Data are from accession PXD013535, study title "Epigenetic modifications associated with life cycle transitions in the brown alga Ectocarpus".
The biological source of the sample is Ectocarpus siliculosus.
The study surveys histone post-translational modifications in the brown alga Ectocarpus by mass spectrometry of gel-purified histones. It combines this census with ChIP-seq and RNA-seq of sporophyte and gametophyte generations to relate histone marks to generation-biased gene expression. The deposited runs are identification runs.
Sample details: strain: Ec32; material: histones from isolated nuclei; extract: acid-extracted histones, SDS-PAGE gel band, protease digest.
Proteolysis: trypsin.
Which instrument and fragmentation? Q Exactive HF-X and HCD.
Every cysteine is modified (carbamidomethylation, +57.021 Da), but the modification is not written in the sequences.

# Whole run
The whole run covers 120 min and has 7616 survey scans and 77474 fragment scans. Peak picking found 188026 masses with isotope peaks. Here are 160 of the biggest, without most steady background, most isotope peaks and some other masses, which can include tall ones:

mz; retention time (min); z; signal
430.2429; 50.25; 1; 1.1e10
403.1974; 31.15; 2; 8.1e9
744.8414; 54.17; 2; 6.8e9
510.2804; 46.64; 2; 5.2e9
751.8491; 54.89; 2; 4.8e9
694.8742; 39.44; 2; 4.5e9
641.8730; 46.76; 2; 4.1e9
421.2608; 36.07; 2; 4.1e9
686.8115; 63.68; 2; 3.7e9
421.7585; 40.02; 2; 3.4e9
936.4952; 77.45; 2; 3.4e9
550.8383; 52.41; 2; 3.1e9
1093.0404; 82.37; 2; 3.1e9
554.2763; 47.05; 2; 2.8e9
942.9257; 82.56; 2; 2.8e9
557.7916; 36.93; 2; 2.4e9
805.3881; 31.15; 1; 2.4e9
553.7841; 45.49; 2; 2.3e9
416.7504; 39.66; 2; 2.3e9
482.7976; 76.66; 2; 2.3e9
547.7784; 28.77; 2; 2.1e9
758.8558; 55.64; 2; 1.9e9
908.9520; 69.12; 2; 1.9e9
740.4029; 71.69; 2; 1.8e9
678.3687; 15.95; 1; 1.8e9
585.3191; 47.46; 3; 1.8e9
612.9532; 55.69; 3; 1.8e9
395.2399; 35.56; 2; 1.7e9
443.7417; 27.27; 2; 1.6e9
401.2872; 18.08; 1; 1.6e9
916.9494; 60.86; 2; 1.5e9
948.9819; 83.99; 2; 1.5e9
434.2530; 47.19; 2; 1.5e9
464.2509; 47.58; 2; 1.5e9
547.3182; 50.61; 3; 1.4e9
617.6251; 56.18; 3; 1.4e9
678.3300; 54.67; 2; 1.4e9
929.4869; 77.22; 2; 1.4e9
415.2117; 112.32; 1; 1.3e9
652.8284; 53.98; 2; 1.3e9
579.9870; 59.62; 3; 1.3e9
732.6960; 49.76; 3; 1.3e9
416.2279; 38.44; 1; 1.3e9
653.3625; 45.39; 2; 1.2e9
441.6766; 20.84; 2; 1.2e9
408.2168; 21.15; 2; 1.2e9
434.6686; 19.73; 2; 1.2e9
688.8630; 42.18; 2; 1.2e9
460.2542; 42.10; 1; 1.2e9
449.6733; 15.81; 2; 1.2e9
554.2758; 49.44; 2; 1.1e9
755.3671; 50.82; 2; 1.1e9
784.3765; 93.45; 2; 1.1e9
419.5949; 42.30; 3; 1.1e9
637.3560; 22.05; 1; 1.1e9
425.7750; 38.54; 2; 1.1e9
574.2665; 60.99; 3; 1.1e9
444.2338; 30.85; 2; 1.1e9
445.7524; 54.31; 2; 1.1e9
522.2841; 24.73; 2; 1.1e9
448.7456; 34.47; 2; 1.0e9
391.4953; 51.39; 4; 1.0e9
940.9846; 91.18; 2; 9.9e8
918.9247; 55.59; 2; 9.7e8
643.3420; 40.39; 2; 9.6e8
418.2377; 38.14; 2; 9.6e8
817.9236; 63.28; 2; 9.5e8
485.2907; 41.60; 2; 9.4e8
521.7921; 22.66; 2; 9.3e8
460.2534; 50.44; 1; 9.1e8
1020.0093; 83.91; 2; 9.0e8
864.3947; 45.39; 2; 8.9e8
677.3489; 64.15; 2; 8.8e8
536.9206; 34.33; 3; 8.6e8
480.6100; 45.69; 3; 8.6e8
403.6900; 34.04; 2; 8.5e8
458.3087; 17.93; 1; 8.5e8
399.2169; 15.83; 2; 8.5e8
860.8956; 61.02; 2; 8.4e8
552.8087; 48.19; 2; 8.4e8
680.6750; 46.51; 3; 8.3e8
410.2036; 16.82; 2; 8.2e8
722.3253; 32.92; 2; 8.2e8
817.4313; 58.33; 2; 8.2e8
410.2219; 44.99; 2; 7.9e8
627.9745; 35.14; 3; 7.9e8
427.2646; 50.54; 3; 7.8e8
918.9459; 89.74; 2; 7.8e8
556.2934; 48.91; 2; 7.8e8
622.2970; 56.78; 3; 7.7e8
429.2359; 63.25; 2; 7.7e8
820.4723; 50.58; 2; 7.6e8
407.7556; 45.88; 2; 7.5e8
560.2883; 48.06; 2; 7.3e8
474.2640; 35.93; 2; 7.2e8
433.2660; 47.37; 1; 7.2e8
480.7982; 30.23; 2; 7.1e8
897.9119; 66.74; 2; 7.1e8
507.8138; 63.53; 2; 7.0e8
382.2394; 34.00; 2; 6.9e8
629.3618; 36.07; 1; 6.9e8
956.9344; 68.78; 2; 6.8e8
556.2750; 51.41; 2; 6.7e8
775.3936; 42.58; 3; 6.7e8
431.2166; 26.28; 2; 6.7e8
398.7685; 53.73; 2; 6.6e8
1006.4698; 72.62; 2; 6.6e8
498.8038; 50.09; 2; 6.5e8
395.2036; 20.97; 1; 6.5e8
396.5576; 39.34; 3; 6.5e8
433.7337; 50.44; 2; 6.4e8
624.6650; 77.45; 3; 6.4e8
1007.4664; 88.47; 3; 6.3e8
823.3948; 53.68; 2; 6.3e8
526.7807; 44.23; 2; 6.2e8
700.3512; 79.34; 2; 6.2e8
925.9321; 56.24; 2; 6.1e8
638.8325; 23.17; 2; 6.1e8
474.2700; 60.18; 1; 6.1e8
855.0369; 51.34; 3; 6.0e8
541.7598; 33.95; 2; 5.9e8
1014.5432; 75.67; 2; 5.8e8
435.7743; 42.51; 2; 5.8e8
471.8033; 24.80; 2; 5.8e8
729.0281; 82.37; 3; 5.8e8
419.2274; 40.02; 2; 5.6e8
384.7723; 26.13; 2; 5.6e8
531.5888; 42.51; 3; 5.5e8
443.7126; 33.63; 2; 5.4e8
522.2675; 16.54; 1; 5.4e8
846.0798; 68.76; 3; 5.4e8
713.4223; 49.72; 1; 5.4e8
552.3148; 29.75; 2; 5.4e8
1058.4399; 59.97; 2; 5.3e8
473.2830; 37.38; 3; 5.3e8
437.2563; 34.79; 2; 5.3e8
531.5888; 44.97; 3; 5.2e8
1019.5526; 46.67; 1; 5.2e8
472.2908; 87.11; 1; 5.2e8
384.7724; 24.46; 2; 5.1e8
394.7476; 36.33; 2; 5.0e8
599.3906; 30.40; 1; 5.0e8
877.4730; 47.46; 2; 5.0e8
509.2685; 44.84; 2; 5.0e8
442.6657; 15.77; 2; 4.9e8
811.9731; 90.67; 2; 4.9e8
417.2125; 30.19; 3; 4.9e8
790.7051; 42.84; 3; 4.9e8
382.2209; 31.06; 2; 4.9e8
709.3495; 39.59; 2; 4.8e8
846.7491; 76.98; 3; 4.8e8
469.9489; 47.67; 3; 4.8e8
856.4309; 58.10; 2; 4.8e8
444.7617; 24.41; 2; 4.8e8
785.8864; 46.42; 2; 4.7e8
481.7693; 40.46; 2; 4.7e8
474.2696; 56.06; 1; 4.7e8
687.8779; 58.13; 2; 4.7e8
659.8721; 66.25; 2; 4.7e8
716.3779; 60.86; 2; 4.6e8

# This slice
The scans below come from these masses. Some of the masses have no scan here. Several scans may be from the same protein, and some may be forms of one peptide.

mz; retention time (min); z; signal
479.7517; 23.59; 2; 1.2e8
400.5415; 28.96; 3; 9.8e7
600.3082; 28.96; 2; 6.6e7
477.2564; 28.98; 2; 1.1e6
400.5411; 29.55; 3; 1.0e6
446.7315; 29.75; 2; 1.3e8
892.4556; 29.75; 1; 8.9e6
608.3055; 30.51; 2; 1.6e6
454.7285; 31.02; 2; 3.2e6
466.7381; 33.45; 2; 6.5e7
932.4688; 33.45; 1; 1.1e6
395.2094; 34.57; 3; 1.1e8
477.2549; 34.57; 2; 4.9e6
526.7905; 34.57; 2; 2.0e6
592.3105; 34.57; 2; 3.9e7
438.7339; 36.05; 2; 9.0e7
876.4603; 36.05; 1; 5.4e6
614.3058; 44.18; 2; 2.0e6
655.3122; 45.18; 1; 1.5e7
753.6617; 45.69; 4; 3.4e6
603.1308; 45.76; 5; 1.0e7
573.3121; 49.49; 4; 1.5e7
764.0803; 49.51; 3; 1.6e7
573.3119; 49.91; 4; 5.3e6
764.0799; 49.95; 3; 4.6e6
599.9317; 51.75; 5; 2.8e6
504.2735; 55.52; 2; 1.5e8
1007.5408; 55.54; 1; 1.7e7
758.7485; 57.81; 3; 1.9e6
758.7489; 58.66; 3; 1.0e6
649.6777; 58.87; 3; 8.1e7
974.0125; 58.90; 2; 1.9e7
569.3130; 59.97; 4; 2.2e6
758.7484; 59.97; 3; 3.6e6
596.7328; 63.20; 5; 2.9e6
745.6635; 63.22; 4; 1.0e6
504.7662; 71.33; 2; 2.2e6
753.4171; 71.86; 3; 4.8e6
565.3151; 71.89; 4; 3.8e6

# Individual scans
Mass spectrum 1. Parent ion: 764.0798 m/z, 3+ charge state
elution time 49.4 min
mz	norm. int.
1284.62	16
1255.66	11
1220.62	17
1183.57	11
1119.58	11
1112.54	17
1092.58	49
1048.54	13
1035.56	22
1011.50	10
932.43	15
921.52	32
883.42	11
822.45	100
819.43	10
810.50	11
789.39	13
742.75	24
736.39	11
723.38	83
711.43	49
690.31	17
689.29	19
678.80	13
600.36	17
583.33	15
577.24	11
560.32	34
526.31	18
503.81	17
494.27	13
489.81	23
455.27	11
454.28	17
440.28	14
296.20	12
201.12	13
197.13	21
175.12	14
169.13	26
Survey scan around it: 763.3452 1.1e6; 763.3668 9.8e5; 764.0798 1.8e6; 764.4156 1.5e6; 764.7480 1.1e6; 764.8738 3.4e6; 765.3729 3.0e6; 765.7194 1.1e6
Suggested sequence: RANIAGKPVVTATQM(+15.99)LESM(+15.99)IK
Reliability: firm
Other contenders: nothing close
Annotation: 494.27 is y4, 736.39 is y6, 883.42 is y7, 1112.54 is y9, 1183.57 is y10, 1284.62 is y11, 455.27 is b4, 526.31 is b5, 583.33 is b6, 711.43 is b7, 454.28 is b9(2+), 503.81 is b10(2+), 819.43 is y7-CH4SO, 1048.54 is y9-CH4SO, 1119.58 is y10-CH4SO, 1220.62 is y11-CH4SO, 742.75 is prec-CH4SO(3+), 296.20 is internal PVV
Probable co-eluting peptide: EGSYGNVVYGNTIR, 2+, precursor 764.87. Ions: 175.12 is y1, 560.32 is y5, 723.38 is y6, 822.45 is y7, 921.52 is y8, 1035.56 is y9, 1092.58 is y10

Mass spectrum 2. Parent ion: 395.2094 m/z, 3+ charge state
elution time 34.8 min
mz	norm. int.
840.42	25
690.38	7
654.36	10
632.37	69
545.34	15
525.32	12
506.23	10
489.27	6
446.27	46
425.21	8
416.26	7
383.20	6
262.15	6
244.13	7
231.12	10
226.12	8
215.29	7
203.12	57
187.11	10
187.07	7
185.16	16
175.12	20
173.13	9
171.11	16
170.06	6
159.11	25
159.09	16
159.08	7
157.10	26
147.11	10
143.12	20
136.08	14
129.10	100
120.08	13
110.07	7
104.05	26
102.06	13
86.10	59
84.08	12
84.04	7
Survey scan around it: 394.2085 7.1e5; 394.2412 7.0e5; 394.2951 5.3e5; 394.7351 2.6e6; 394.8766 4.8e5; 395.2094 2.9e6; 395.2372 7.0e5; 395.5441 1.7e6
Suggested sequence: MVLGEEGAHIK
Reliability: firm
Other contenders: nothing close
Annotation: 147.11 is y1, 525.32 is y5, 654.36 is y6, 840.42 is y8, 231.12 is b2, 129.10 is y1-H2O, 383.20 is y7-H2O(2+), 203.12 is a2, 84.04 is Imm-E-H2O, 84.08 is Imm-K-NH3, 86.10 is Imm-L/I, 102.06 is Imm-E, 104.05 is Imm-M, 110.07 is Imm-H

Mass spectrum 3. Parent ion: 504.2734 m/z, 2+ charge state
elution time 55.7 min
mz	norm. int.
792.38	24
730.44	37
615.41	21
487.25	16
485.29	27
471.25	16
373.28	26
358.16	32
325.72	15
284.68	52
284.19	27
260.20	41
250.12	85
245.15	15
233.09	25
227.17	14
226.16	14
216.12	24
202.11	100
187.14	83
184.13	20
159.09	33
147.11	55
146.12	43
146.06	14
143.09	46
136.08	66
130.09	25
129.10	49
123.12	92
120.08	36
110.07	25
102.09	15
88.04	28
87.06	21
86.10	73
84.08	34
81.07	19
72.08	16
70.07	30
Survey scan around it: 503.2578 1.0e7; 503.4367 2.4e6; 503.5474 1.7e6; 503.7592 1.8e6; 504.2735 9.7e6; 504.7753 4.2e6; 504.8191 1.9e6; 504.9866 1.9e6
Suggested sequence: NYDEILLK
Reliability: firm
Other contenders: nothing close
Annotation: 147.11 is y1, 260.20 is y2, 373.28 is y3, 615.41 is y5, 730.44 is y6, 129.10 is y1-H2O, 130.09 is y1-NH3, 87.06 is a1, 250.12 is a2, 358.16 is internal DEI, 471.25 is internal DEIL, 84.08 is Imm-K-NH3, 86.10 is Imm-L/I, 88.04 is Imm-D, 136.08 is Imm-Y

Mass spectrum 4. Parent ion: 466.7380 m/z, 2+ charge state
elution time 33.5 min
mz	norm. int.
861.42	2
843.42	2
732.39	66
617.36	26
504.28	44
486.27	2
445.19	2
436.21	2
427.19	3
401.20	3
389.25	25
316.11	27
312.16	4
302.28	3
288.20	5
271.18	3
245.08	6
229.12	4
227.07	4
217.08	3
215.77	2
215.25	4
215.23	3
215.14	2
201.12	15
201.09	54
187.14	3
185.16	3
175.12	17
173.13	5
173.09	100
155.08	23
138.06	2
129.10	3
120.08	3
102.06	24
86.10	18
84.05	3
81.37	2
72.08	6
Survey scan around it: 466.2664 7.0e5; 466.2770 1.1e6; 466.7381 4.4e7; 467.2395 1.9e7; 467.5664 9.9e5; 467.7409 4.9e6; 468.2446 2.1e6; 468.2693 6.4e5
Suggested sequence: AEDIDTIR
Reliability: firm
Other contenders: nothing close
Annotation: 175.12 is y1, 288.20 is y2, 389.25 is y3, 504.28 is y4, 617.36 is y5, 732.39 is y6, 201.09 is b2, 316.11 is b3, 271.18 is y2-NH3, 486.27 is y4-H2O, 843.42 is y7-H2O, 173.09 is a2, 187.14 is internal TI-CO, 201.12 is internal DI-CO, 215.14 is internal TI, 217.08 is internal DT, 227.07 is internal ED-H2O, 229.12 is internal DI, 245.08 is internal ED, 445.19 is internal DIDT, 84.05 is Imm-E-H2O, 86.10 is Imm-L/I, 102.06 is Imm-E

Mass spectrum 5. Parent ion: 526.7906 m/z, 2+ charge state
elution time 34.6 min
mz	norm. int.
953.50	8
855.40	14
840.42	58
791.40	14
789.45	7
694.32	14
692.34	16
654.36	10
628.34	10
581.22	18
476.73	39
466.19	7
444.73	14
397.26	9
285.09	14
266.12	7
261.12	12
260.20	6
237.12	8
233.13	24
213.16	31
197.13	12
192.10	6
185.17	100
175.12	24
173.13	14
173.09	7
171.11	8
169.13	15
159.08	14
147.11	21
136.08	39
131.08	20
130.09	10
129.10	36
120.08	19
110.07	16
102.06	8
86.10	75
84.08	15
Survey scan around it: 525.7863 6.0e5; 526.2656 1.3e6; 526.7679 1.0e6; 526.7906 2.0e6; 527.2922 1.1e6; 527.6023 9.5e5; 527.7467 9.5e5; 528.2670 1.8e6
Relative to scan 2, the neutral mass is about 131.04 Da lighter. The two peak together, so the shorter may have broken off the longer in the ion source. Recurring here: that scan's y1, y6 and y8.
Suggested sequence: VLGEEGAHIK
Reliability: firm
Other contenders: nothing close
Annotation: 147.11 is y1, 260.20 is y2, 397.26 is y3, 654.36 is y6, 840.42 is y8, 953.50 is y9, 213.16 is b2, 129.10 is y1-H2O, 130.09 is y1-NH3, 444.73 is b9-H2O(2+), 185.17 is a2, 171.11 is internal LG, 266.12 is internal GAH, 84.08 is Imm-K-NH3, 86.10 is Imm-L/I, 102.06 is Imm-E, 110.07 is Imm-H

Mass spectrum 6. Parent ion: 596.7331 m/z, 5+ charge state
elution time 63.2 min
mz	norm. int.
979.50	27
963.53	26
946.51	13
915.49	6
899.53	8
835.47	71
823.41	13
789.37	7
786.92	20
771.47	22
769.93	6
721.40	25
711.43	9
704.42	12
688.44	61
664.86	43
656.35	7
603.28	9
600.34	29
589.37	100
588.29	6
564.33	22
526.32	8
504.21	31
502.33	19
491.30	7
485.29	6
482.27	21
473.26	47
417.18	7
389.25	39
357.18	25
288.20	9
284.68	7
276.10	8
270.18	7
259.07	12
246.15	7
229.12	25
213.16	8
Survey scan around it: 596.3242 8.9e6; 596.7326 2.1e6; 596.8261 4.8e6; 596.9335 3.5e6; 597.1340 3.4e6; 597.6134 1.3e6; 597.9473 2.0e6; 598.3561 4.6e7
Suggested sequence: RANIAGKPVVTATQMLESMIKNPRPTR
Reliability: good
Other contenders: nothing close
Annotation: 491.30 is y8(2+), 600.34 is y10(2+), 664.86 is y11(2+), 721.40 is y12(2+), 786.92 is y13(2+), 526.32 is b5, 711.43 is b7, 769.93 is b15(2+)
Probable co-eluting peptide: DLQM(+15.99)VSITLR, 2+, precursor 596.32. Ions: 229.12 is b2, 288.20 is y2, 357.18 is b3, 389.25 is y3, 502.33 is y4, 504.21 is b4, 589.37 is y5, 603.28 is b5, 688.44 is y6, 835.47 is y7, 963.53 is y8

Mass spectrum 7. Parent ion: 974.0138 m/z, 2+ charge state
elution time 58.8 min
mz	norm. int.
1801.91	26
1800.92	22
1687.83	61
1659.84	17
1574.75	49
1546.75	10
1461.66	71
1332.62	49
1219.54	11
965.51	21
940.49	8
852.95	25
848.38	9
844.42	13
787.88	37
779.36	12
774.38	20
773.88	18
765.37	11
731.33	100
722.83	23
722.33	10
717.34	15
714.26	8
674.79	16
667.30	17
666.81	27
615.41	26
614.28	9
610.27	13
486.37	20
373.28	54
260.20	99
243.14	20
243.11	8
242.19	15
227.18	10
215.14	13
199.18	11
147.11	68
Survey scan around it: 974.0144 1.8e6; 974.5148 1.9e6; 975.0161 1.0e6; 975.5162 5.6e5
Relative to scan 3, this peptide measures about 939.48 Da heavier. Recurring here: scan 3's y1, y2, y3 and y5.
Suggested sequence: IENQEGIRNYDEILLK
Reliability: firm
Other contenders: nothing close
Annotation: 147.11 is y1, 260.20 is y2, 373.28 is y3, 486.37 is y4, 615.41 is y5, 852.95 is y14(2+), 243.14 is b2, 614.28 is b5, 940.49 is b8, 1332.62 is b11, 666.81 is b11(2+), 1461.66 is b12, 731.33 is b12(2+), 1574.75 is b13, 787.88 is b13(2+), 1687.83 is b14, 844.42 is b14(2+), 1800.92 is b15, 242.19 is y2-H2O, 722.33 is b12-H2O(2+), 722.83 is b12-NH3(2+), 779.36 is b13-NH3(2+), 215.14 is a2, 1546.75 is a13, 1659.84 is a14, 965.51 is prec-NH3(2+), 199.18 is internal IL-CO, 227.18 is internal IL, 243.11 is internal NQ, 1801.91 is b15 13C

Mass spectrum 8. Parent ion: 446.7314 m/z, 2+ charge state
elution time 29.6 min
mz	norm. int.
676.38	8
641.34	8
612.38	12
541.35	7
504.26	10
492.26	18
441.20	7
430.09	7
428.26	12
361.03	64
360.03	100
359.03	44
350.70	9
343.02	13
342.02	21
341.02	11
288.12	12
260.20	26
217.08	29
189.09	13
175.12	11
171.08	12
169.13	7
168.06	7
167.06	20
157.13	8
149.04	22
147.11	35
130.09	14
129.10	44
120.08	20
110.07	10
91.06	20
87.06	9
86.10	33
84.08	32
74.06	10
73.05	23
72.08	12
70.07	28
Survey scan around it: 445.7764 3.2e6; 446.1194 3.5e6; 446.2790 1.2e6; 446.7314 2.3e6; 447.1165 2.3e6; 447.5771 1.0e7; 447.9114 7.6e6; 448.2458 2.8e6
Suggested sequence: TDAIM(+15.99)VAR
Reliability: firm
Other contenders: nothing close
Annotation: 175.12 is y1, 492.26 is y4, 676.38 is y6, 217.08 is b2, 288.12 is b3, 428.26 is y4-CH4SO, 541.35 is y5-CH4SO, 612.38 is y6-CH4SO, 74.06 is a1, 189.09 is a2, 72.08 is Imm-V, 86.10 is Imm-L/I

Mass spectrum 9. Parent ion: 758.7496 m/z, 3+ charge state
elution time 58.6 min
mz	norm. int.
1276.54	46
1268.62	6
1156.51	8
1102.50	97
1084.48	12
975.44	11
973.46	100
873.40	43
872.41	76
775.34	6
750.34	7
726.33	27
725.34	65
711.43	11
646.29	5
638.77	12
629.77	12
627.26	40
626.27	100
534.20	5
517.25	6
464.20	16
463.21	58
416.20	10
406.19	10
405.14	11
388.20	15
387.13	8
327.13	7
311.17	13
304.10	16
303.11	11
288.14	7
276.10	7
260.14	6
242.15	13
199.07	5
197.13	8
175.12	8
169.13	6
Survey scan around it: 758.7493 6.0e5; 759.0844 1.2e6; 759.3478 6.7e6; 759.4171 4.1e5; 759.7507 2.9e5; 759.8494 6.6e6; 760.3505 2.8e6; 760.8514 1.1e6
Suggested sequence: RANIAGKPVVTATQMLESM(+15.99)IK
Reliability: speculative
Other contenders: RANIAGKPVVTATQM(+15.99)LESMIK (speculative)
Annotation under the best match: 1268.62 is y11, 711.43 is b7

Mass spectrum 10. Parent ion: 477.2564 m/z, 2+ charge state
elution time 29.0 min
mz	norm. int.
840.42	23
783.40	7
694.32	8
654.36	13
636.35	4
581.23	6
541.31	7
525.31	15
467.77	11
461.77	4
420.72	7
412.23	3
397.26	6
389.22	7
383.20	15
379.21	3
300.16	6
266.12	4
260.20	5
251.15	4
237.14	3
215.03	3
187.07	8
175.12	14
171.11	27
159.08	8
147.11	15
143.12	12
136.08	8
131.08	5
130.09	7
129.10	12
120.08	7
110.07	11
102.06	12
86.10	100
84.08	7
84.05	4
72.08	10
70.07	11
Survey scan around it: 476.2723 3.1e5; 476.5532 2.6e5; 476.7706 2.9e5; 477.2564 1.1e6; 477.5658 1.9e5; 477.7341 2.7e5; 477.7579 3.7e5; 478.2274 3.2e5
Compared with scan 5, the neutral mass is about 99.07 Da lighter. The peaks in common include scan 5's y1, y2, y3, y6 and y8.
Suggested sequence: LGEEGAHIK
Reliability: firm
Other contenders: nothing close
Annotation: 147.11 is y1, 260.20 is y2, 397.26 is y3, 525.31 is y5, 654.36 is y6, 783.40 is y7, 840.42 is y8, 420.72 is y8(2+), 171.11 is b2, 300.16 is b3, 694.32 is b7, 129.10 is y1-H2O, 130.09 is y1-NH3, 636.35 is y6-H2O, 383.20 is y7-H2O(2+), 143.12 is a2, 159.08 is internal GE-CO, 187.07 is internal GE, 251.15 is internal HI, 266.12 is internal GAH, 379.21 is internal GAHI, 84.05 is Imm-E-H2O, 84.08 is Imm-K-NH3, 86.10 is Imm-L/I, 102.06 is Imm-E, 110.07 is Imm-H

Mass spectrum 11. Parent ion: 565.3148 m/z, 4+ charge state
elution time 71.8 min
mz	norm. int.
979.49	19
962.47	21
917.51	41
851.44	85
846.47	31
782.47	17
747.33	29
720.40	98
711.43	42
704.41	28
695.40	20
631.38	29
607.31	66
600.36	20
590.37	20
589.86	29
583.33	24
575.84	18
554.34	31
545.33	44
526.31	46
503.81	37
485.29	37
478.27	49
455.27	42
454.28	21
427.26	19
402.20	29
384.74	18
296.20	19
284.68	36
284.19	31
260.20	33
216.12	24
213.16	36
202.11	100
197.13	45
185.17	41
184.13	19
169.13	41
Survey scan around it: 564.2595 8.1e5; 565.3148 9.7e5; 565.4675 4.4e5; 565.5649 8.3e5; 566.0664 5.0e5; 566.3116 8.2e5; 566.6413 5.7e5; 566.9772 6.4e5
Against scan 1, the neutral mass is about 31.99 Da lighter. The peaks in common include that scan's b4, b5, b6, b7, b9(2+) and b10(2+). Shifted by that mass: scan 1's y7 to 851.44.
Suggested sequence: RANIAGKPVVTATQMLESMIK
Reliability: firm
Other contenders: nothing close
Annotation: 260.20 is y2, 478.27 is y4, 607.31 is y5, 720.40 is y6, 851.44 is y7, 979.49 is y8, 455.27 is b4, 526.31 is b5, 583.33 is b6, 711.43 is b7, 454.28 is b9(2+), 503.81 is b10(2+), 554.34 is b11(2+), 589.86 is b12(2+), 704.41 is b14(2+), 962.47 is y8-NH3, 545.33 is b11-H2O(2+), 631.38 is b13-H2O(2+), 695.40 is b14-H2O(2+), 169.13 is internal PV-CO, 197.13 is internal PV, 296.20 is internal PVV

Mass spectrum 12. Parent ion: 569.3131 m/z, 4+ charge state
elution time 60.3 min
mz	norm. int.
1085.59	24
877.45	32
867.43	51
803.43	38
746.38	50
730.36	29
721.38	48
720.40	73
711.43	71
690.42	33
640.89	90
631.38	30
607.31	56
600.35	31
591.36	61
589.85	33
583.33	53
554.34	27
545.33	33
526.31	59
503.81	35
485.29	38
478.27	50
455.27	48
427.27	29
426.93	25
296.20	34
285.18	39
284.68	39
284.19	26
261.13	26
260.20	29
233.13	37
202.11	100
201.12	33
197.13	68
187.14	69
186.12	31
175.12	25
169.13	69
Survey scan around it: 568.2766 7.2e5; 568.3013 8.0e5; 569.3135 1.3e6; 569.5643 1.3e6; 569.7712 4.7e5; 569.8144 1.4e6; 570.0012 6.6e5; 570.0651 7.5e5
Against scan 1, this peptide measures about 15.99 Da lighter. Shared peaks include scan 1's b4, b5, b6, b7 and b10(2+). Shifted by that mass: scan 1's y4 to 478.27, y6 to 720.40, y7 to 867.43.
Suggested sequence: RANIAGKPVVTATQM(+15.99)LESMIK
Reliability: firm
Other contenders: nothing close
Annotation: 260.20 is y2, 478.27 is y4, 607.31 is y5, 720.40 is y6, 867.43 is y7, 455.27 is b4, 526.31 is b5, 583.33 is b6, 711.43 is b7, 503.81 is b10(2+), 554.34 is b11(2+), 589.85 is b12(2+), 803.43 is y7-CH4SO, 545.33 is b11-H2O(2+), 631.38 is b13-H2O(2+), 296.20 is internal PVV

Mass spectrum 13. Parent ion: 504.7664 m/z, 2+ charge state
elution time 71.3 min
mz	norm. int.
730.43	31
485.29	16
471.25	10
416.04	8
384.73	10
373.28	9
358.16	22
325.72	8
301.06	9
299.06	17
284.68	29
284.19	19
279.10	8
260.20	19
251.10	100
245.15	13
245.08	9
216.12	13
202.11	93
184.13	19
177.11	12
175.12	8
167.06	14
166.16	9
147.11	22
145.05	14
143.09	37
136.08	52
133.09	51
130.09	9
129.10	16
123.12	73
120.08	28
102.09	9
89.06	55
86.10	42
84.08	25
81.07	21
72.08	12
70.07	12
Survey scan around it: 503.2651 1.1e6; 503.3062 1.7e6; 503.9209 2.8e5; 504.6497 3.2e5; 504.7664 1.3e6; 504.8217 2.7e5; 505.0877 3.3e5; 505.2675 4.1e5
Against scan 3, the neutral mass is about 0.99 Da heavier. The peaks in common include that scan's y1, y2, y3 and y6.
Suggested sequence: N(+0.98)YDEILLK
Reliability: fair
Other contenders: nothing close
Annotation: 147.11 is y1, 260.20 is y2, 373.28 is y3, 730.43 is y6, 279.10 is b2, 129.10 is y1-H2O, 130.09 is y1-NH3, 251.10 is a2, 358.16 is internal DEI, 471.25 is internal DEIL, 84.08 is Imm-K-NH3, 86.10 is Imm-L/I, 136.08 is Imm-Y

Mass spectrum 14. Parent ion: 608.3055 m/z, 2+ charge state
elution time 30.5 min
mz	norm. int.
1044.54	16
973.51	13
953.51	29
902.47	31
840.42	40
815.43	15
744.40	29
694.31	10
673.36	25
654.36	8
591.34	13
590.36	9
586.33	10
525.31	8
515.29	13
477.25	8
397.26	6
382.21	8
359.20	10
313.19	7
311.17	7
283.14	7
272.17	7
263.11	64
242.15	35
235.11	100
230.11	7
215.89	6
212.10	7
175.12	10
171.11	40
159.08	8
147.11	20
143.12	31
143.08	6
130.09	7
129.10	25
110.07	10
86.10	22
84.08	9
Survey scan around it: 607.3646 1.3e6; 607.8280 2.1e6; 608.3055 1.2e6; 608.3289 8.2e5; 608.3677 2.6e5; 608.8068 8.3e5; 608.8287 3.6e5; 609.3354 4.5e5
Compared with scan 2, this peptide measures about 31.99 Da heavier. Recurring here: that scan's y1, y5, y6 and y8. Moved by the same mass: that scan's b2 to 263.11.
Suggested sequence: M(+31.99)VLGEEGAHIK
Reliability: good
Other contenders: nothing close
Annotation: 147.11 is y1, 397.26 is y3, 525.31 is y5, 654.36 is y6, 840.42 is y8, 953.51 is y9, 477.25 is y9(2+), 263.11 is b2, 129.10 is y1-H2O, 130.09 is y1-NH3, 235.11 is a2, 143.12 is internal LG-CO, 171.11 is internal LG, 84.08 is Imm-K-NH3, 86.10 is Imm-L/I, 110.07 is Imm-H

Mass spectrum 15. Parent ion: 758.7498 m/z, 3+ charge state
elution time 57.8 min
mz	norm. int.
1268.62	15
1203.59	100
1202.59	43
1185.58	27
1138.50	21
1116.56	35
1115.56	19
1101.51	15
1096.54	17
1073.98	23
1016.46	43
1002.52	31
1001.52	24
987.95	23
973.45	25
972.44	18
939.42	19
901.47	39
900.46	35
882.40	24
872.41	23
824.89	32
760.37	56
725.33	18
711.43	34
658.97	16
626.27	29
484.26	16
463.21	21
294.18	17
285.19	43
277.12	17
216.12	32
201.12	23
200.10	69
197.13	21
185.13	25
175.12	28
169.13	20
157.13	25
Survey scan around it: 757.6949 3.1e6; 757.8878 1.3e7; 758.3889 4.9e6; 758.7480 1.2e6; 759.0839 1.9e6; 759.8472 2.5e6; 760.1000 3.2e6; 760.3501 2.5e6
Suggested sequence: RANIAGKPVVTATQMLESM(+15.99)IK
Reliability: speculative
Other contenders: RANIAGKPVVTATQM(+15.99)LESMIK (speculative)
Annotation under the best match: 1096.54 is y9, 1268.62 is y11, 711.43 is b7, 901.47 is y17-H2O(2+)

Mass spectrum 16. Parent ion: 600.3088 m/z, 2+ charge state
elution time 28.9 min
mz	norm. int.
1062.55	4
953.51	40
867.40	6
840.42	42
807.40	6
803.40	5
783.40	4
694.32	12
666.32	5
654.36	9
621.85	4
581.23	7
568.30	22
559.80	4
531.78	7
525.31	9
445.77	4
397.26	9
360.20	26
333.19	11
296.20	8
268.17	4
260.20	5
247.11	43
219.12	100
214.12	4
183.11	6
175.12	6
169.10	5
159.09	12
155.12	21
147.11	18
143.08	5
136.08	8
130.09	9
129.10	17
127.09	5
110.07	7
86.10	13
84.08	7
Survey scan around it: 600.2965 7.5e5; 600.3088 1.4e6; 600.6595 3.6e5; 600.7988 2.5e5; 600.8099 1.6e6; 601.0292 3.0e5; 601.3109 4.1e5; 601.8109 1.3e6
Relative to scan 2, the neutral mass is about 16.00 Da heavier. Recurring here: scan 2's y1, y5, y6 and y8. Shifted by that mass: that scan's b2 to 247.11.
Suggested sequence: M(+15.99)VLGEEGAHIK
Reliability: firm
Other contenders: nothing close
Annotation: 147.11 is y1, 260.20 is y2, 397.26 is y3, 525.31 is y5, 654.36 is y6, 783.40 is y7, 840.42 is y8, 953.51 is y9, 247.11 is b2, 360.20 is b3, 129.10 is y1-H2O, 130.09 is y1-NH3, 183.11 is b2-CH4SO, 296.20 is b3-CH4SO, 219.12 is a2, 84.08 is Imm-K-NH3, 86.10 is Imm-L/I, 110.07 is Imm-H

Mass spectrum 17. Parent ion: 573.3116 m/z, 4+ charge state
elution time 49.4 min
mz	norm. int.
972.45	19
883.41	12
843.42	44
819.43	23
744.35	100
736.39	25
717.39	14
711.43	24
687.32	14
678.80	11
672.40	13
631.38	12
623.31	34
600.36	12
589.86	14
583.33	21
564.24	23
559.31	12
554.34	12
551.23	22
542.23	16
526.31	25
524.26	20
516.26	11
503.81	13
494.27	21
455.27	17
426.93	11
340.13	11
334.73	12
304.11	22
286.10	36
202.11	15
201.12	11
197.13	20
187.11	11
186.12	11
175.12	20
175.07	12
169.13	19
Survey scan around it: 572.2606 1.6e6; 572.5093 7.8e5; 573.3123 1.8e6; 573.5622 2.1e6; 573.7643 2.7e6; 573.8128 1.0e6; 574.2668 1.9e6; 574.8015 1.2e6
The same neutral mass as scan 1, at another charge and at about the same time. Shared peaks include scan 1's b4, b5, b6, b7, b10(2+), y4 and y6.
Suggested sequence: RANIAGKPVVTATQM(+15.99)LESM(+15.99)IK
Reliability: firm
Other contenders: nothing close
Annotation: 494.27 is y4, 623.31 is y5, 736.39 is y6, 455.27 is b4, 526.31 is b5, 583.33 is b6, 711.43 is b7, 503.81 is b10(2+), 554.34 is b11(2+), 589.86 is b12(2+), 559.31 is y5-CH4SO, 819.43 is y7-CH4SO, 631.38 is b13-H2O(2+)

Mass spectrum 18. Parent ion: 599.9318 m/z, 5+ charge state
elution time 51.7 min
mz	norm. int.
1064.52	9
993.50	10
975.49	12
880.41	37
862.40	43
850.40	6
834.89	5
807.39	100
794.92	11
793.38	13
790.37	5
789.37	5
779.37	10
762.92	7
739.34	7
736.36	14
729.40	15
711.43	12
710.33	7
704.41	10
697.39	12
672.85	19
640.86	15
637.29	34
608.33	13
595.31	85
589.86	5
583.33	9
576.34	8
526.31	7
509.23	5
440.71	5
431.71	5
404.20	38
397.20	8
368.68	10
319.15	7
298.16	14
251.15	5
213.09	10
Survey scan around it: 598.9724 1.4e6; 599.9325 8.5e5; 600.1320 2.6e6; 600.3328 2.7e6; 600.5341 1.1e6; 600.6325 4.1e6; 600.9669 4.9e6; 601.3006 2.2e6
Compared with scan 6, this peptide measures about 15.99 Da heavier. Recurring here: scan 6's b5 and b7. Shifted by that mass, divided by the ion's charge: scan 6's y10(2+) to 608.33, y11(2+) to 672.85, y12(2+) to 729.40, y13(2+) to 794.92.
Suggested sequence: RANIAGKPVVTATQMLESM(+15.99)IKNPRPTR
Reliability: good
Other contenders: nothing close
Annotation: 608.33 is y10(2+), 672.85 is y11(2+), 729.40 is y12(2+), 794.92 is y13(2+), 526.31 is b5, 583.33 is b6, 711.43 is b7, 589.86 is b12(2+), 704.41 is b14(2+), 576.34 is y10-CH4SO(2+), 640.86 is y11-CH4SO(2+), 697.39 is y12-CH4SO(2+), 762.92 is y13-CH4SO(2+)
Probable co-eluting peptide: HIEEQVGSIPDPWHR, 3+, precursor 600.63. Ions: 251.15 is b2, 595.31 is y4, 637.29 is b5, 710.33 is y5, 736.36 is b6, 793.38 is b7, 807.39 is y6, 880.41 is b8, 993.50 is b9, 1064.52 is y9

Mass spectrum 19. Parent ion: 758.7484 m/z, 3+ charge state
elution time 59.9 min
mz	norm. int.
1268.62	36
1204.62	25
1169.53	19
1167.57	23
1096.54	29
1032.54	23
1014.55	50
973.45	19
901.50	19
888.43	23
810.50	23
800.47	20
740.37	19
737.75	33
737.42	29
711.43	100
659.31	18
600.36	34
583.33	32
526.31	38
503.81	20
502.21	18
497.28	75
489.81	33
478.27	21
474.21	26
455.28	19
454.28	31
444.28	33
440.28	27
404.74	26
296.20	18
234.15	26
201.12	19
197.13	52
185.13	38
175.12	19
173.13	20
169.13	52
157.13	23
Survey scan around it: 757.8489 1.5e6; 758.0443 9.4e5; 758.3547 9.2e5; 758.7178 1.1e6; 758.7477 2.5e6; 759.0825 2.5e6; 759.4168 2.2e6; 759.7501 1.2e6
The same neutral mass as scan 12, in a different charge state and at about the same time. The peaks in common include scan 12's b4, b5, b6, b7, b10(2+) and y4.
Suggested sequence: RANIAGKPVVTATQM(+15.99)LESMIK
Reliability: good
Other contenders: nothing close
Annotation: 478.27 is y4, 1096.54 is y9, 1167.57 is y10, 1268.62 is y11, 455.28 is b4, 526.31 is b5, 583.33 is b6, 711.43 is b7, 404.74 is b8(2+), 454.28 is b9(2+), 503.81 is b10(2+), 1032.54 is y9-CH4SO, 1204.62 is y11-CH4SO, 737.42 is prec-CH4SO(3+), 296.20 is internal PVV

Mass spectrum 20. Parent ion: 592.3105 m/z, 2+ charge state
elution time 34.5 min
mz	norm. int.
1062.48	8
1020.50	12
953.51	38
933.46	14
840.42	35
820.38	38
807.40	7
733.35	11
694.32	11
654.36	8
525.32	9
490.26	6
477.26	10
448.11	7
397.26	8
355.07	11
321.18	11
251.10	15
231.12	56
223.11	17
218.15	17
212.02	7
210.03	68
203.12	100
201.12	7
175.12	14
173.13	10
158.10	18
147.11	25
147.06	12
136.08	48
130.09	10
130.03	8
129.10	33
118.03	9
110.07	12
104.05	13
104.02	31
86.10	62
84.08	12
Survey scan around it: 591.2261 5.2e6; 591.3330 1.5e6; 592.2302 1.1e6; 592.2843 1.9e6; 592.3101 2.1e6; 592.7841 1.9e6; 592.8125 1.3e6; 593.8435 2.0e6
Same neutral mass as scan 2, in a different charge state and at about the same time. Shared peaks include that scan's b2, y1, y5, y6 and y8.
Suggested sequence: MVLGEEGAHIK
Reliability: firm
Other contenders: nothing close
Annotation: 147.11 is y1, 397.26 is y3, 525.32 is y5, 654.36 is y6, 840.42 is y8, 953.51 is y9, 477.26 is y9(2+), 231.12 is b2, 129.10 is y1-H2O, 130.09 is y1-NH3, 203.12 is a2, 84.08 is Imm-K-NH3, 86.10 is Imm-L/I, 104.05 is Imm-M, 110.07 is Imm-H

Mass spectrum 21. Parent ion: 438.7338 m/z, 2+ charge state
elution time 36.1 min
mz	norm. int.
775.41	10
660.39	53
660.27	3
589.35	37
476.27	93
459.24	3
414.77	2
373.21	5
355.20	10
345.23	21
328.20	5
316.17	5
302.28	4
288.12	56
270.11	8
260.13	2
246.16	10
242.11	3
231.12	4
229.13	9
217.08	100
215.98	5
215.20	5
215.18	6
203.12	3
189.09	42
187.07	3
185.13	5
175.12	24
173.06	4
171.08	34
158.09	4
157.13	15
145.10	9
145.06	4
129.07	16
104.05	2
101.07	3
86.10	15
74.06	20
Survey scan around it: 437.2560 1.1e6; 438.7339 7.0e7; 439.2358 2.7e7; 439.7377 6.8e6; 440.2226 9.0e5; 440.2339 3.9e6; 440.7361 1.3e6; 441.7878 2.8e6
Against scan 8, this peptide measures about 16.00 Da lighter. The peaks in common include scan 8's b2, b3 and y1. Shifted by that mass: scan 8's y4 to 476.27, y6 to 660.39.
Suggested sequence: TDAIMVAR
Reliability: firm
Other contenders: nothing close
Annotation: 175.12 is y1, 246.16 is y2, 345.23 is y3, 476.27 is y4, 589.35 is y5, 660.39 is y6, 775.41 is y7, 217.08 is b2, 288.12 is b3, 158.09 is y1-NH3, 229.13 is y2-NH3, 328.20 is y3-NH3, 459.24 is y4-NH3, 270.11 is b3-H2O, 74.06 is a1, 189.09 is a2, 260.13 is a3, 157.13 is internal AI-CO, 185.13 is internal AI, 187.07 is internal DA, 203.12 is internal MV-CO, 231.12 is internal MV, 316.17 is internal AIM, 86.10 is Imm-L/I, 104.05 is Imm-M

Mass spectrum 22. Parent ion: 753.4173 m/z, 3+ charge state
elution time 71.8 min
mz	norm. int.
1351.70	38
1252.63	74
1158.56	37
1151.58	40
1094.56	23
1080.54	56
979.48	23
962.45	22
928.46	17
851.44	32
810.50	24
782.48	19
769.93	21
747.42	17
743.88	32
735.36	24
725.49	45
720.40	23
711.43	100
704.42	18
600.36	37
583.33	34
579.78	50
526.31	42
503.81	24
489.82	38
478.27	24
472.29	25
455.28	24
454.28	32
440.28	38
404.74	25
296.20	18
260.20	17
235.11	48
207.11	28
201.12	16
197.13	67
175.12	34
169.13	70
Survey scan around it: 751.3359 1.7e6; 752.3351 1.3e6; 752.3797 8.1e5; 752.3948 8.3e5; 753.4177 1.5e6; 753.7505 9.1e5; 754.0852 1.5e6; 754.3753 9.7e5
Same neutral mass as scan 11, at another charge and at about the same time. The peaks in common include scan 11's b7, b9(2+), b10(2+), b14(2+), y2, y4, y6 and y7.
Suggested sequence: RANIAGKPVVTATQMLESMIK
Reliability: firm
Other contenders: nothing close
Annotation: 260.20 is y2, 478.27 is y4, 720.40 is y6, 851.44 is y7, 1080.54 is y9, 1151.58 is y10, 1252.63 is y11, 1351.70 is y12, 455.28 is b4, 526.31 is b5, 583.33 is b6, 711.43 is b7, 404.74 is b8(2+), 454.28 is b9(2+), 503.81 is b10(2+), 704.42 is b14(2+), 769.93 is b15(2+), 747.42 is prec-H2O(3+), 169.13 is internal PV-CO, 197.13 is internal PV, 201.12 is internal VT, 296.20 is internal PVV

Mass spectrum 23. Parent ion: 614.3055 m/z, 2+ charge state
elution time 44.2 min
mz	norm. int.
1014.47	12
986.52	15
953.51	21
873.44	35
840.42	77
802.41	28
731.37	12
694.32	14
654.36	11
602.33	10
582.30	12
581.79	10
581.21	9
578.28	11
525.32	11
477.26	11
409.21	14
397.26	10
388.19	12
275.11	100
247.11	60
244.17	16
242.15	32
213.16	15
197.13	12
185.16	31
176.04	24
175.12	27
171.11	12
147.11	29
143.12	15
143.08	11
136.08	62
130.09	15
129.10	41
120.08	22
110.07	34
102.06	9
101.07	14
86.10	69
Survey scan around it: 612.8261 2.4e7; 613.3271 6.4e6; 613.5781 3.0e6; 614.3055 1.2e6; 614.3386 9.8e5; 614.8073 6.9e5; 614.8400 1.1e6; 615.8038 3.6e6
Compared with scan 16, the neutral mass is about 27.99 Da heavier. Recurring here: that scan's y1, y3, y5, y6, y8 and y9. Moved by the same mass: that scan's b2 to 275.11, b3 to 388.19.
Suggested sequence: (+27.99)-M(+15.99)VLGEEGAHIK
Reliability: good
Other contenders: nothing close
Annotation: 147.11 is y1, 397.26 is y3, 525.32 is y5, 654.36 is y6, 840.42 is y8, 953.51 is y9, 477.26 is y9(2+), 176.04 is b1, 275.11 is b2, 388.19 is b3, 129.10 is y1-H2O, 130.09 is y1-NH3, 247.11 is a2, 582.30 is prec-CH4SO(2+), 143.12 is internal LG-CO, 171.11 is internal LG, 185.16 is internal VL-CO, 213.16 is internal VL, 86.10 is Imm-L/I, 102.06 is Imm-E, 110.07 is Imm-H

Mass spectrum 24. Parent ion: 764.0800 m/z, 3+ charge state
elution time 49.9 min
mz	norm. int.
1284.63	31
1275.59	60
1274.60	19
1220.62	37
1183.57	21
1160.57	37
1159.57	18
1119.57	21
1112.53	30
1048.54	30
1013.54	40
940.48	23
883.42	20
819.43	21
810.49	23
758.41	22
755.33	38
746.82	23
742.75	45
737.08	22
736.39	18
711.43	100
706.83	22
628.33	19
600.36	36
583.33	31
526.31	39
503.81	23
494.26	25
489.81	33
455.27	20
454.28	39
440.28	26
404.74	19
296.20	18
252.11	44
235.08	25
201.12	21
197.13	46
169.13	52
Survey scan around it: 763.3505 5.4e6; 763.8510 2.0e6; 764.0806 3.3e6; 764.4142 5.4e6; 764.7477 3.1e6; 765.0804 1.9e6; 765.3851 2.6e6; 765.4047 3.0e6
The same precursor as scan 1. Recurring here: scan 1's b9(2+), b10(2+), y4, y6, y7, y9, y10 and y11.
Suggested sequence: RANIAGKPVVTATQM(+15.99)LESM(+15.99)IK
Reliability: firm
Other contenders: nothing close
Annotation: 494.26 is y4, 736.39 is y6, 883.42 is y7, 1112.53 is y9, 1183.57 is y10, 1284.63 is y11, 455.27 is b4, 526.31 is b5, 583.33 is b6, 711.43 is b7, 404.74 is b8(2+), 454.28 is b9(2+), 503.81 is b10(2+), 819.43 is y7-CH4SO, 1048.54 is y9-CH4SO, 1119.57 is y10-CH4SO, 1220.62 is y11-CH4SO, 742.75 is prec-CH4SO(3+), 758.41 is prec-NH3(3+), 296.20 is internal PVV

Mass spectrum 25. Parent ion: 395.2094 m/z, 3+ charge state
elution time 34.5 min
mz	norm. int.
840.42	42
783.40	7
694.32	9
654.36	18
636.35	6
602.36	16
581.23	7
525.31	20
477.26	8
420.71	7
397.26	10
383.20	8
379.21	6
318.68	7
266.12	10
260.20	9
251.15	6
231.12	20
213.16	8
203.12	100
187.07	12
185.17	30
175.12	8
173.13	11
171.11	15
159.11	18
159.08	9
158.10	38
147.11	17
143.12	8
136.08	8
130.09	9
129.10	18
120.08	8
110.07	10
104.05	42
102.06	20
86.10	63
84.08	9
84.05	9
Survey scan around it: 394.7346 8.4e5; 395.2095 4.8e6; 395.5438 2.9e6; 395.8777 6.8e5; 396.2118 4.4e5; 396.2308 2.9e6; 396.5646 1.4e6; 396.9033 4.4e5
The same precursor as scan 2 and at about the same time. Shared peaks include scan 2's b2, y1, y5, y6 and y8.
Suggested sequence: MVLGEEGAHIK
Reliability: firm
Other contenders: nothing close
Annotation: 147.11 is y1, 260.20 is y2, 397.26 is y3, 525.31 is y5, 654.36 is y6, 783.40 is y7, 840.42 is y8, 420.71 is y8(2+), 477.26 is y9(2+), 231.12 is b2, 129.10 is y1-H2O, 130.09 is y1-NH3, 636.35 is y6-H2O, 318.68 is y6-H2O(2+), 383.20 is y7-H2O(2+), 203.12 is a2, 143.12 is internal LG-CO, 159.08 is internal GE-CO, 171.11 is internal LG, 185.17 is internal VL-CO, 187.07 is internal GE, 213.16 is internal VL, 251.15 is internal HI, 266.12 is internal GAH, 379.21 is internal GAHI, 84.05 is Imm-E-H2O, 84.08 is Imm-K-NH3, 86.10 is Imm-L/I, 102.06 is Imm-E, 104.05 is Imm-M, 110.07 is Imm-H

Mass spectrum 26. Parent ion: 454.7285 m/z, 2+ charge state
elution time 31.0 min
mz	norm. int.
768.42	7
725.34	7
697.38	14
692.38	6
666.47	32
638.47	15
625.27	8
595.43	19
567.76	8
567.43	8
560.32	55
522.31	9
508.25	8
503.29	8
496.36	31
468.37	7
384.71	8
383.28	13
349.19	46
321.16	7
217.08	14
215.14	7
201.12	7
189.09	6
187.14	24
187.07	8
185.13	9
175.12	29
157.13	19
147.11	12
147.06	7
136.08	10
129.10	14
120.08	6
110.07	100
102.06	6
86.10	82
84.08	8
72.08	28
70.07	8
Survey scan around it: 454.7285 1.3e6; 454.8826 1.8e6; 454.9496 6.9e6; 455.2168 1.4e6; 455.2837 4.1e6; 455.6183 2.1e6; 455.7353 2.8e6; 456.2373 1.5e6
Suggested sequence: TDAIM(+31.99)VAR
Reliability: tentative
Other contenders: nothing close
Annotation: 175.12 is y1, 508.25 is y4, 692.38 is y6, 217.08 is b2, 189.09 is a2, 72.08 is Imm-V, 86.10 is Imm-L/I

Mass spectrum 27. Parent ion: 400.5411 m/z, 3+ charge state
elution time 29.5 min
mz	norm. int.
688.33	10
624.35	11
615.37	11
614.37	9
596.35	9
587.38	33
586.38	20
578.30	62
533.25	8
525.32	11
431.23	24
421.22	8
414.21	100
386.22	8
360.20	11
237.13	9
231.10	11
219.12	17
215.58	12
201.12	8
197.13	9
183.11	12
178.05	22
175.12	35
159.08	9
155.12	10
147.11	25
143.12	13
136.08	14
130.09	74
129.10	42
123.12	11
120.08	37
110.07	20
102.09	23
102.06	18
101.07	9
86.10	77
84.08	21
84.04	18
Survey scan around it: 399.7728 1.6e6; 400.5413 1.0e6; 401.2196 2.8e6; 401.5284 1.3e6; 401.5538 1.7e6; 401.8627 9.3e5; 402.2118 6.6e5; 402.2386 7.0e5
Same neutral mass as scan 16, in a different charge state. Recurring here: that scan's b3, y1 and y5.
Suggested sequence: M(+15.99)VLGEEGAHIK
Reliability: good
Other contenders: nothing close
Annotation: 147.11 is y1, 525.32 is y5, 360.20 is b3, 129.10 is y1-H2O, 130.09 is y1-NH3, 183.11 is b2-CH4SO, 219.12 is a2, 84.04 is Imm-E-H2O, 84.08 is Imm-K-NH3, 86.10 is Imm-L/I, 102.06 is Imm-E, 110.07 is Imm-H
Probable co-eluting peptide: REQPLFANAR, 3+, precursor 401.22. Ions: 175.12 is y1, 414.21 is b3, 431.23 is y4, 578.30 is y5, 624.35 is b5

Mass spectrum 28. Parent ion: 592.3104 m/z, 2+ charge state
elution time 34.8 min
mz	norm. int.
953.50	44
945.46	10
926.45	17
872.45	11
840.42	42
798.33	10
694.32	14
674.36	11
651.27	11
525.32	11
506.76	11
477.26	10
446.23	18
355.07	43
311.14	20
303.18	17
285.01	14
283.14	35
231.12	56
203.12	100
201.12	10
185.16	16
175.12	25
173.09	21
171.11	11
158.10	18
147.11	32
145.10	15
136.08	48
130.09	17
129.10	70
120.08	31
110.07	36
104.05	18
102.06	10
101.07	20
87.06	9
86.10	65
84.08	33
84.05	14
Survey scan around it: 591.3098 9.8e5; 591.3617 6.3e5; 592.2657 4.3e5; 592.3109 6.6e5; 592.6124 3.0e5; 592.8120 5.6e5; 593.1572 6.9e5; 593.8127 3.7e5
Same neutral mass as scan 2, in a different charge state and at about the same time. The peaks in common include that scan's b2, y1, y5 and y8.
Suggested sequence: MVLGEEGAHIK
Reliability: good
Other contenders: nothing close
Annotation: 147.11 is y1, 525.32 is y5, 840.42 is y8, 953.50 is y9, 477.26 is y9(2+), 231.12 is b2, 129.10 is y1-H2O, 130.09 is y1-NH3, 203.12 is a2, 171.11 is internal LG, 84.05 is Imm-E-H2O, 84.08 is Imm-K-NH3, 86.10 is Imm-L/I, 102.06 is Imm-E, 104.05 is Imm-M, 110.07 is Imm-H

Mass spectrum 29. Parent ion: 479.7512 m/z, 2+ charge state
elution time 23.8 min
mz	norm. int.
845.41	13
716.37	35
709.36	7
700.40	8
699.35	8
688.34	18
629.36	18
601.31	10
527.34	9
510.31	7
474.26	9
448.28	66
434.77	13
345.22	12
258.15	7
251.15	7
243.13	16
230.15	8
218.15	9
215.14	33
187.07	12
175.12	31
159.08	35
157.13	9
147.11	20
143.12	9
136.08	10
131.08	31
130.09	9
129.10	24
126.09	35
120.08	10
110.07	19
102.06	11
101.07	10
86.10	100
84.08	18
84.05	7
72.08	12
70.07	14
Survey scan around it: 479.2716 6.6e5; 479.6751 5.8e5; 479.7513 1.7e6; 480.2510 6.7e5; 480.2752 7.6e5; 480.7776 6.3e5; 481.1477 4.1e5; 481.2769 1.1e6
Suggested sequence: IENQEGIR
Reliability: firm
Other contenders: nothing close
Annotation: 175.12 is y1, 345.22 is y3, 474.26 is y4, 716.37 is y6, 845.41 is y7, 243.13 is b2, 699.35 is y6-NH3, 215.14 is a2, 84.05 is Imm-E-H2O, 86.10 is Imm-L/I, 101.07 is Imm-Q, 102.06 is Imm-E

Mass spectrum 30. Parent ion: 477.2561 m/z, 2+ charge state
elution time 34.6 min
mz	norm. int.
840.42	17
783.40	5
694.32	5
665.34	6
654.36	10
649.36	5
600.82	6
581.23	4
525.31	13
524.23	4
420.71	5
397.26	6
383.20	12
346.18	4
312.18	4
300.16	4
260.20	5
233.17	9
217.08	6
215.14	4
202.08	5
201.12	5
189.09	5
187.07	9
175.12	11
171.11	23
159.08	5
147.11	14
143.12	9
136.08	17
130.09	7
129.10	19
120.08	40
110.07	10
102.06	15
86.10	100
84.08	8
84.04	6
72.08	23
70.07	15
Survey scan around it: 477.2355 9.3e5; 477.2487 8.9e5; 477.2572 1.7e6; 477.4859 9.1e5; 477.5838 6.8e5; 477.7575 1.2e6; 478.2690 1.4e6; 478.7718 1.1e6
Same precursor as scan 10, but 6 min later. The peaks in common include scan 10's y1, y2, y3, y5, y6, y7, y8 and y8(2+).
Suggested sequence: LGEEGAHIK
Reliability: firm
Other contenders: nothing close
Annotation: 147.11 is y1, 260.20 is y2, 397.26 is y3, 525.31 is y5, 654.36 is y6, 783.40 is y7, 840.42 is y8, 420.71 is y8(2+), 171.11 is b2, 300.16 is b3, 694.32 is b7, 129.10 is y1-H2O, 130.09 is y1-NH3, 383.20 is y7-H2O(2+), 143.12 is a2, 159.08 is internal GE-CO, 187.07 is internal GE, 84.04 is Imm-E-H2O, 84.08 is Imm-K-NH3, 86.10 is Imm-L/I, 102.06 is Imm-E, 110.07 is Imm-H

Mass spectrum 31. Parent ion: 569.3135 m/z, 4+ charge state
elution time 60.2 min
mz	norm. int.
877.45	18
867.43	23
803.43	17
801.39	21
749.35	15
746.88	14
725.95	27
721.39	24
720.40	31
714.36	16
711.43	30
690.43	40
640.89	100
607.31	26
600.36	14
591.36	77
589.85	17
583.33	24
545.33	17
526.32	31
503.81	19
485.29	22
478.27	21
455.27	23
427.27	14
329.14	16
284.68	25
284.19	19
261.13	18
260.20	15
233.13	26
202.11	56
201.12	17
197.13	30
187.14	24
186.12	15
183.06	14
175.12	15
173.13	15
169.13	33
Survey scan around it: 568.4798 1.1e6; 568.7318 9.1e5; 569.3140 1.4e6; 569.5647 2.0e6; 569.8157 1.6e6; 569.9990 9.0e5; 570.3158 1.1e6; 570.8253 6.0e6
Same neutral mass as scan 19, in a different charge state and at about the same time. Shared peaks include scan 19's b4, b5, b6, b7, b10(2+) and y4.
Suggested sequence: RANIAGKPVVTATQM(+15.99)LESMIK
Reliability: firm
Other contenders: nothing close
Annotation: 260.20 is y2, 478.27 is y4, 607.31 is y5, 720.40 is y6, 867.43 is y7, 455.27 is b4, 526.32 is b5, 583.33 is b6, 711.43 is b7, 503.81 is b10(2+), 589.85 is b12(2+), 803.43 is y7-CH4SO, 545.33 is b11-H2O(2+)

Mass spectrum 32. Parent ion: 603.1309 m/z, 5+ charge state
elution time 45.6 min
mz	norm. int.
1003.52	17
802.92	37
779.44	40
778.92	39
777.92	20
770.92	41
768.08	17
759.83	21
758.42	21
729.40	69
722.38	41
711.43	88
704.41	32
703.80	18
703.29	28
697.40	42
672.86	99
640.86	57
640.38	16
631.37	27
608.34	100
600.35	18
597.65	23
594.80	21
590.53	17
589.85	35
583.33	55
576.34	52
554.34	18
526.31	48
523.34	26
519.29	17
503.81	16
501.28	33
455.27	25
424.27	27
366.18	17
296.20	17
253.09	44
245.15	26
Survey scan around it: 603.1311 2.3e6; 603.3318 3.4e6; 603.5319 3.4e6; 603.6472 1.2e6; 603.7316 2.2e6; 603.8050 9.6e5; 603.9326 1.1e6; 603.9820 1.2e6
Against scan 18, this peptide measures about 16.00 Da heavier. Recurring here: that scan's b5, b6, b7, b12(2+), b14(2+), y10(2+), y11(2+) and y12(2+). Moved by the same mass, divided by the ion's charge: that scan's y13(2+) to 802.92.
Suggested sequence: RANIAGKPVVTATQM(+15.99)LESM(+15.99)IKNPRPTR
Reliability: good
Other contenders: nothing close
Annotation: 608.34 is y10(2+), 672.86 is y11(2+), 729.40 is y12(2+), 802.92 is y13(2+), 455.27 is b4, 526.31 is b5, 583.33 is b6, 711.43 is b7, 503.81 is b10(2+), 554.34 is b11(2+), 589.85 is b12(2+), 640.38 is b13(2+), 704.41 is b14(2+), 777.92 is b15(2+), 576.34 is y10-CH4SO(2+), 640.86 is y11-CH4SO(2+), 697.40 is y12-CH4SO(2+), 770.92 is y13-CH4SO(2+), 631.37 is b13-H2O(2+), 296.20 is internal PVV

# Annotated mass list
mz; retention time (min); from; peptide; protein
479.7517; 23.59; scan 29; IENQEGIR; Pyruvate kinase (D7FYR2)
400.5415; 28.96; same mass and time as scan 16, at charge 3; M(+15.99)VLGEEGAHIK; Pyruvate kinase (D7FYR2)
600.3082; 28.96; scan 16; M(+15.99)VLGEEGAHIK; Pyruvate kinase (D7FYR2)
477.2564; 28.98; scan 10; LGEEGAHIK; Pyruvate kinase (D7FYR2)
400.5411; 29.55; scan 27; M(+15.99)VLGEEGAHIK; Pyruvate kinase (D7FYR2)
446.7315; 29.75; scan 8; TDAIM(+15.99)VAR; Pyruvate kinase (D7FYR2)
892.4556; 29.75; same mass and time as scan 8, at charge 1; TDAIM(+15.99)VAR; Pyruvate kinase (D7FYR2)
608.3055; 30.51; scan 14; M(+31.99)VLGEEGAHIK; Pyruvate kinase (D7FYR2)
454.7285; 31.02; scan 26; TDAIM(+31.99)VAR (only a guess); Pyruvate kinase (D7FYR2), if the peptide is right
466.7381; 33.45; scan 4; AEDIDTIR; Pyruvate kinase (D7FYR2)
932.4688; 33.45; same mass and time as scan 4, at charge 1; AEDIDTIR; Pyruvate kinase (D7FYR2)
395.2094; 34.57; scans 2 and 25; MVLGEEGAHIK; Pyruvate kinase (D7FYR2)
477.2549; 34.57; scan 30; LGEEGAHIK; Pyruvate kinase (D7FYR2)
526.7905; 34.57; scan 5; VLGEEGAHIK; Pyruvate kinase (D7FYR2)
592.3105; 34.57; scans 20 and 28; MVLGEEGAHIK; Pyruvate kinase (D7FYR2)
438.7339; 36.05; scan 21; TDAIMVAR; Pyruvate kinase (D7FYR2)
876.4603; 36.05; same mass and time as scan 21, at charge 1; TDAIMVAR; Pyruvate kinase (D7FYR2)
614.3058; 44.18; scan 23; (+27.99)-M(+15.99)VLGEEGAHIK; Pyruvate kinase (D7FYR2)
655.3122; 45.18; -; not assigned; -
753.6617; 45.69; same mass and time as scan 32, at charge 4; RANIAGKPVVTATQM(+15.99)LESM(+15.99)IKNPRPTR; Pyruvate kinase (D7FYR2)
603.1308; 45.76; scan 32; RANIAGKPVVTATQM(+15.99)LESM(+15.99)IKNPRPTR; Pyruvate kinase (D7FYR2)
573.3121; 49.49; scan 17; RANIAGKPVVTATQM(+15.99)LESM(+15.99)IK; Pyruvate kinase (D7FYR2)
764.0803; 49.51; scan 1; RANIAGKPVVTATQM(+15.99)LESM(+15.99)IK; Pyruvate kinase (D7FYR2)
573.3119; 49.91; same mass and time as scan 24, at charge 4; RANIAGKPVVTATQM(+15.99)LESM(+15.99)IK; Pyruvate kinase (D7FYR2)
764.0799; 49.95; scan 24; RANIAGKPVVTATQM(+15.99)LESM(+15.99)IK; Pyruvate kinase (D7FYR2)
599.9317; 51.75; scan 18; RANIAGKPVVTATQMLESM(+15.99)IKNPRPTR; Pyruvate kinase (D7FYR2)
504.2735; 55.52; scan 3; NYDEILLK; Pyruvate kinase (D7FYR2)
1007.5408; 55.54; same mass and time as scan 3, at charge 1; NYDEILLK; Pyruvate kinase (D7FYR2)
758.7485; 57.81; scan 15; RANIAGKPVVTATQMLESM(+15.99)IK (only a guess); Pyruvate kinase (D7FYR2), if the peptide is right
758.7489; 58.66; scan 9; RANIAGKPVVTATQMLESM(+15.99)IK (only a guess); Pyruvate kinase (D7FYR2), if the peptide is right
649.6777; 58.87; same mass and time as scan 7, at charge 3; IENQEGIRNYDEILLK; Pyruvate kinase (D7FYR2)
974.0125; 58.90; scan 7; IENQEGIRNYDEILLK; Pyruvate kinase (D7FYR2)
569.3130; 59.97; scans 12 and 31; RANIAGKPVVTATQM(+15.99)LESMIK; Pyruvate kinase (D7FYR2)
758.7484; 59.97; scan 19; RANIAGKPVVTATQM(+15.99)LESMIK; Pyruvate kinase (D7FYR2)
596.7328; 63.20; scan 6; RANIAGKPVVTATQMLESMIKNPRPTR; Pyruvate kinase (D7FYR2)
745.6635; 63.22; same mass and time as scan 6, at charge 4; RANIAGKPVVTATQMLESMIKNPRPTR; Pyruvate kinase (D7FYR2)
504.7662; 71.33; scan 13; N(+0.98)YDEILLK (uncertain); Pyruvate kinase (D7FYR2), if the peptide is right
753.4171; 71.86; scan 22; RANIAGKPVVTATQMLESMIK; Pyruvate kinase (D7FYR2)
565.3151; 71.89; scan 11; RANIAGKPVVTATQMLESMIK; Pyruvate kinase (D7FYR2)

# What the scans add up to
- Scans 1, 2, 3, 4, 5, 6, 7, 8, 10, 11, 12, 14, 16, 17, 18, 19, 20, 21, 22, 23, 24, 25, 27, 28, 29, 30, 31 and 32: 10 peptides of Pyruvate kinase (Esi_0349_0012, D7FYR2). These scans cover residues 221-239, 244-267 and 289-315 of its 504 residues. Scans 9, 13, 15 and 26 may belong here too.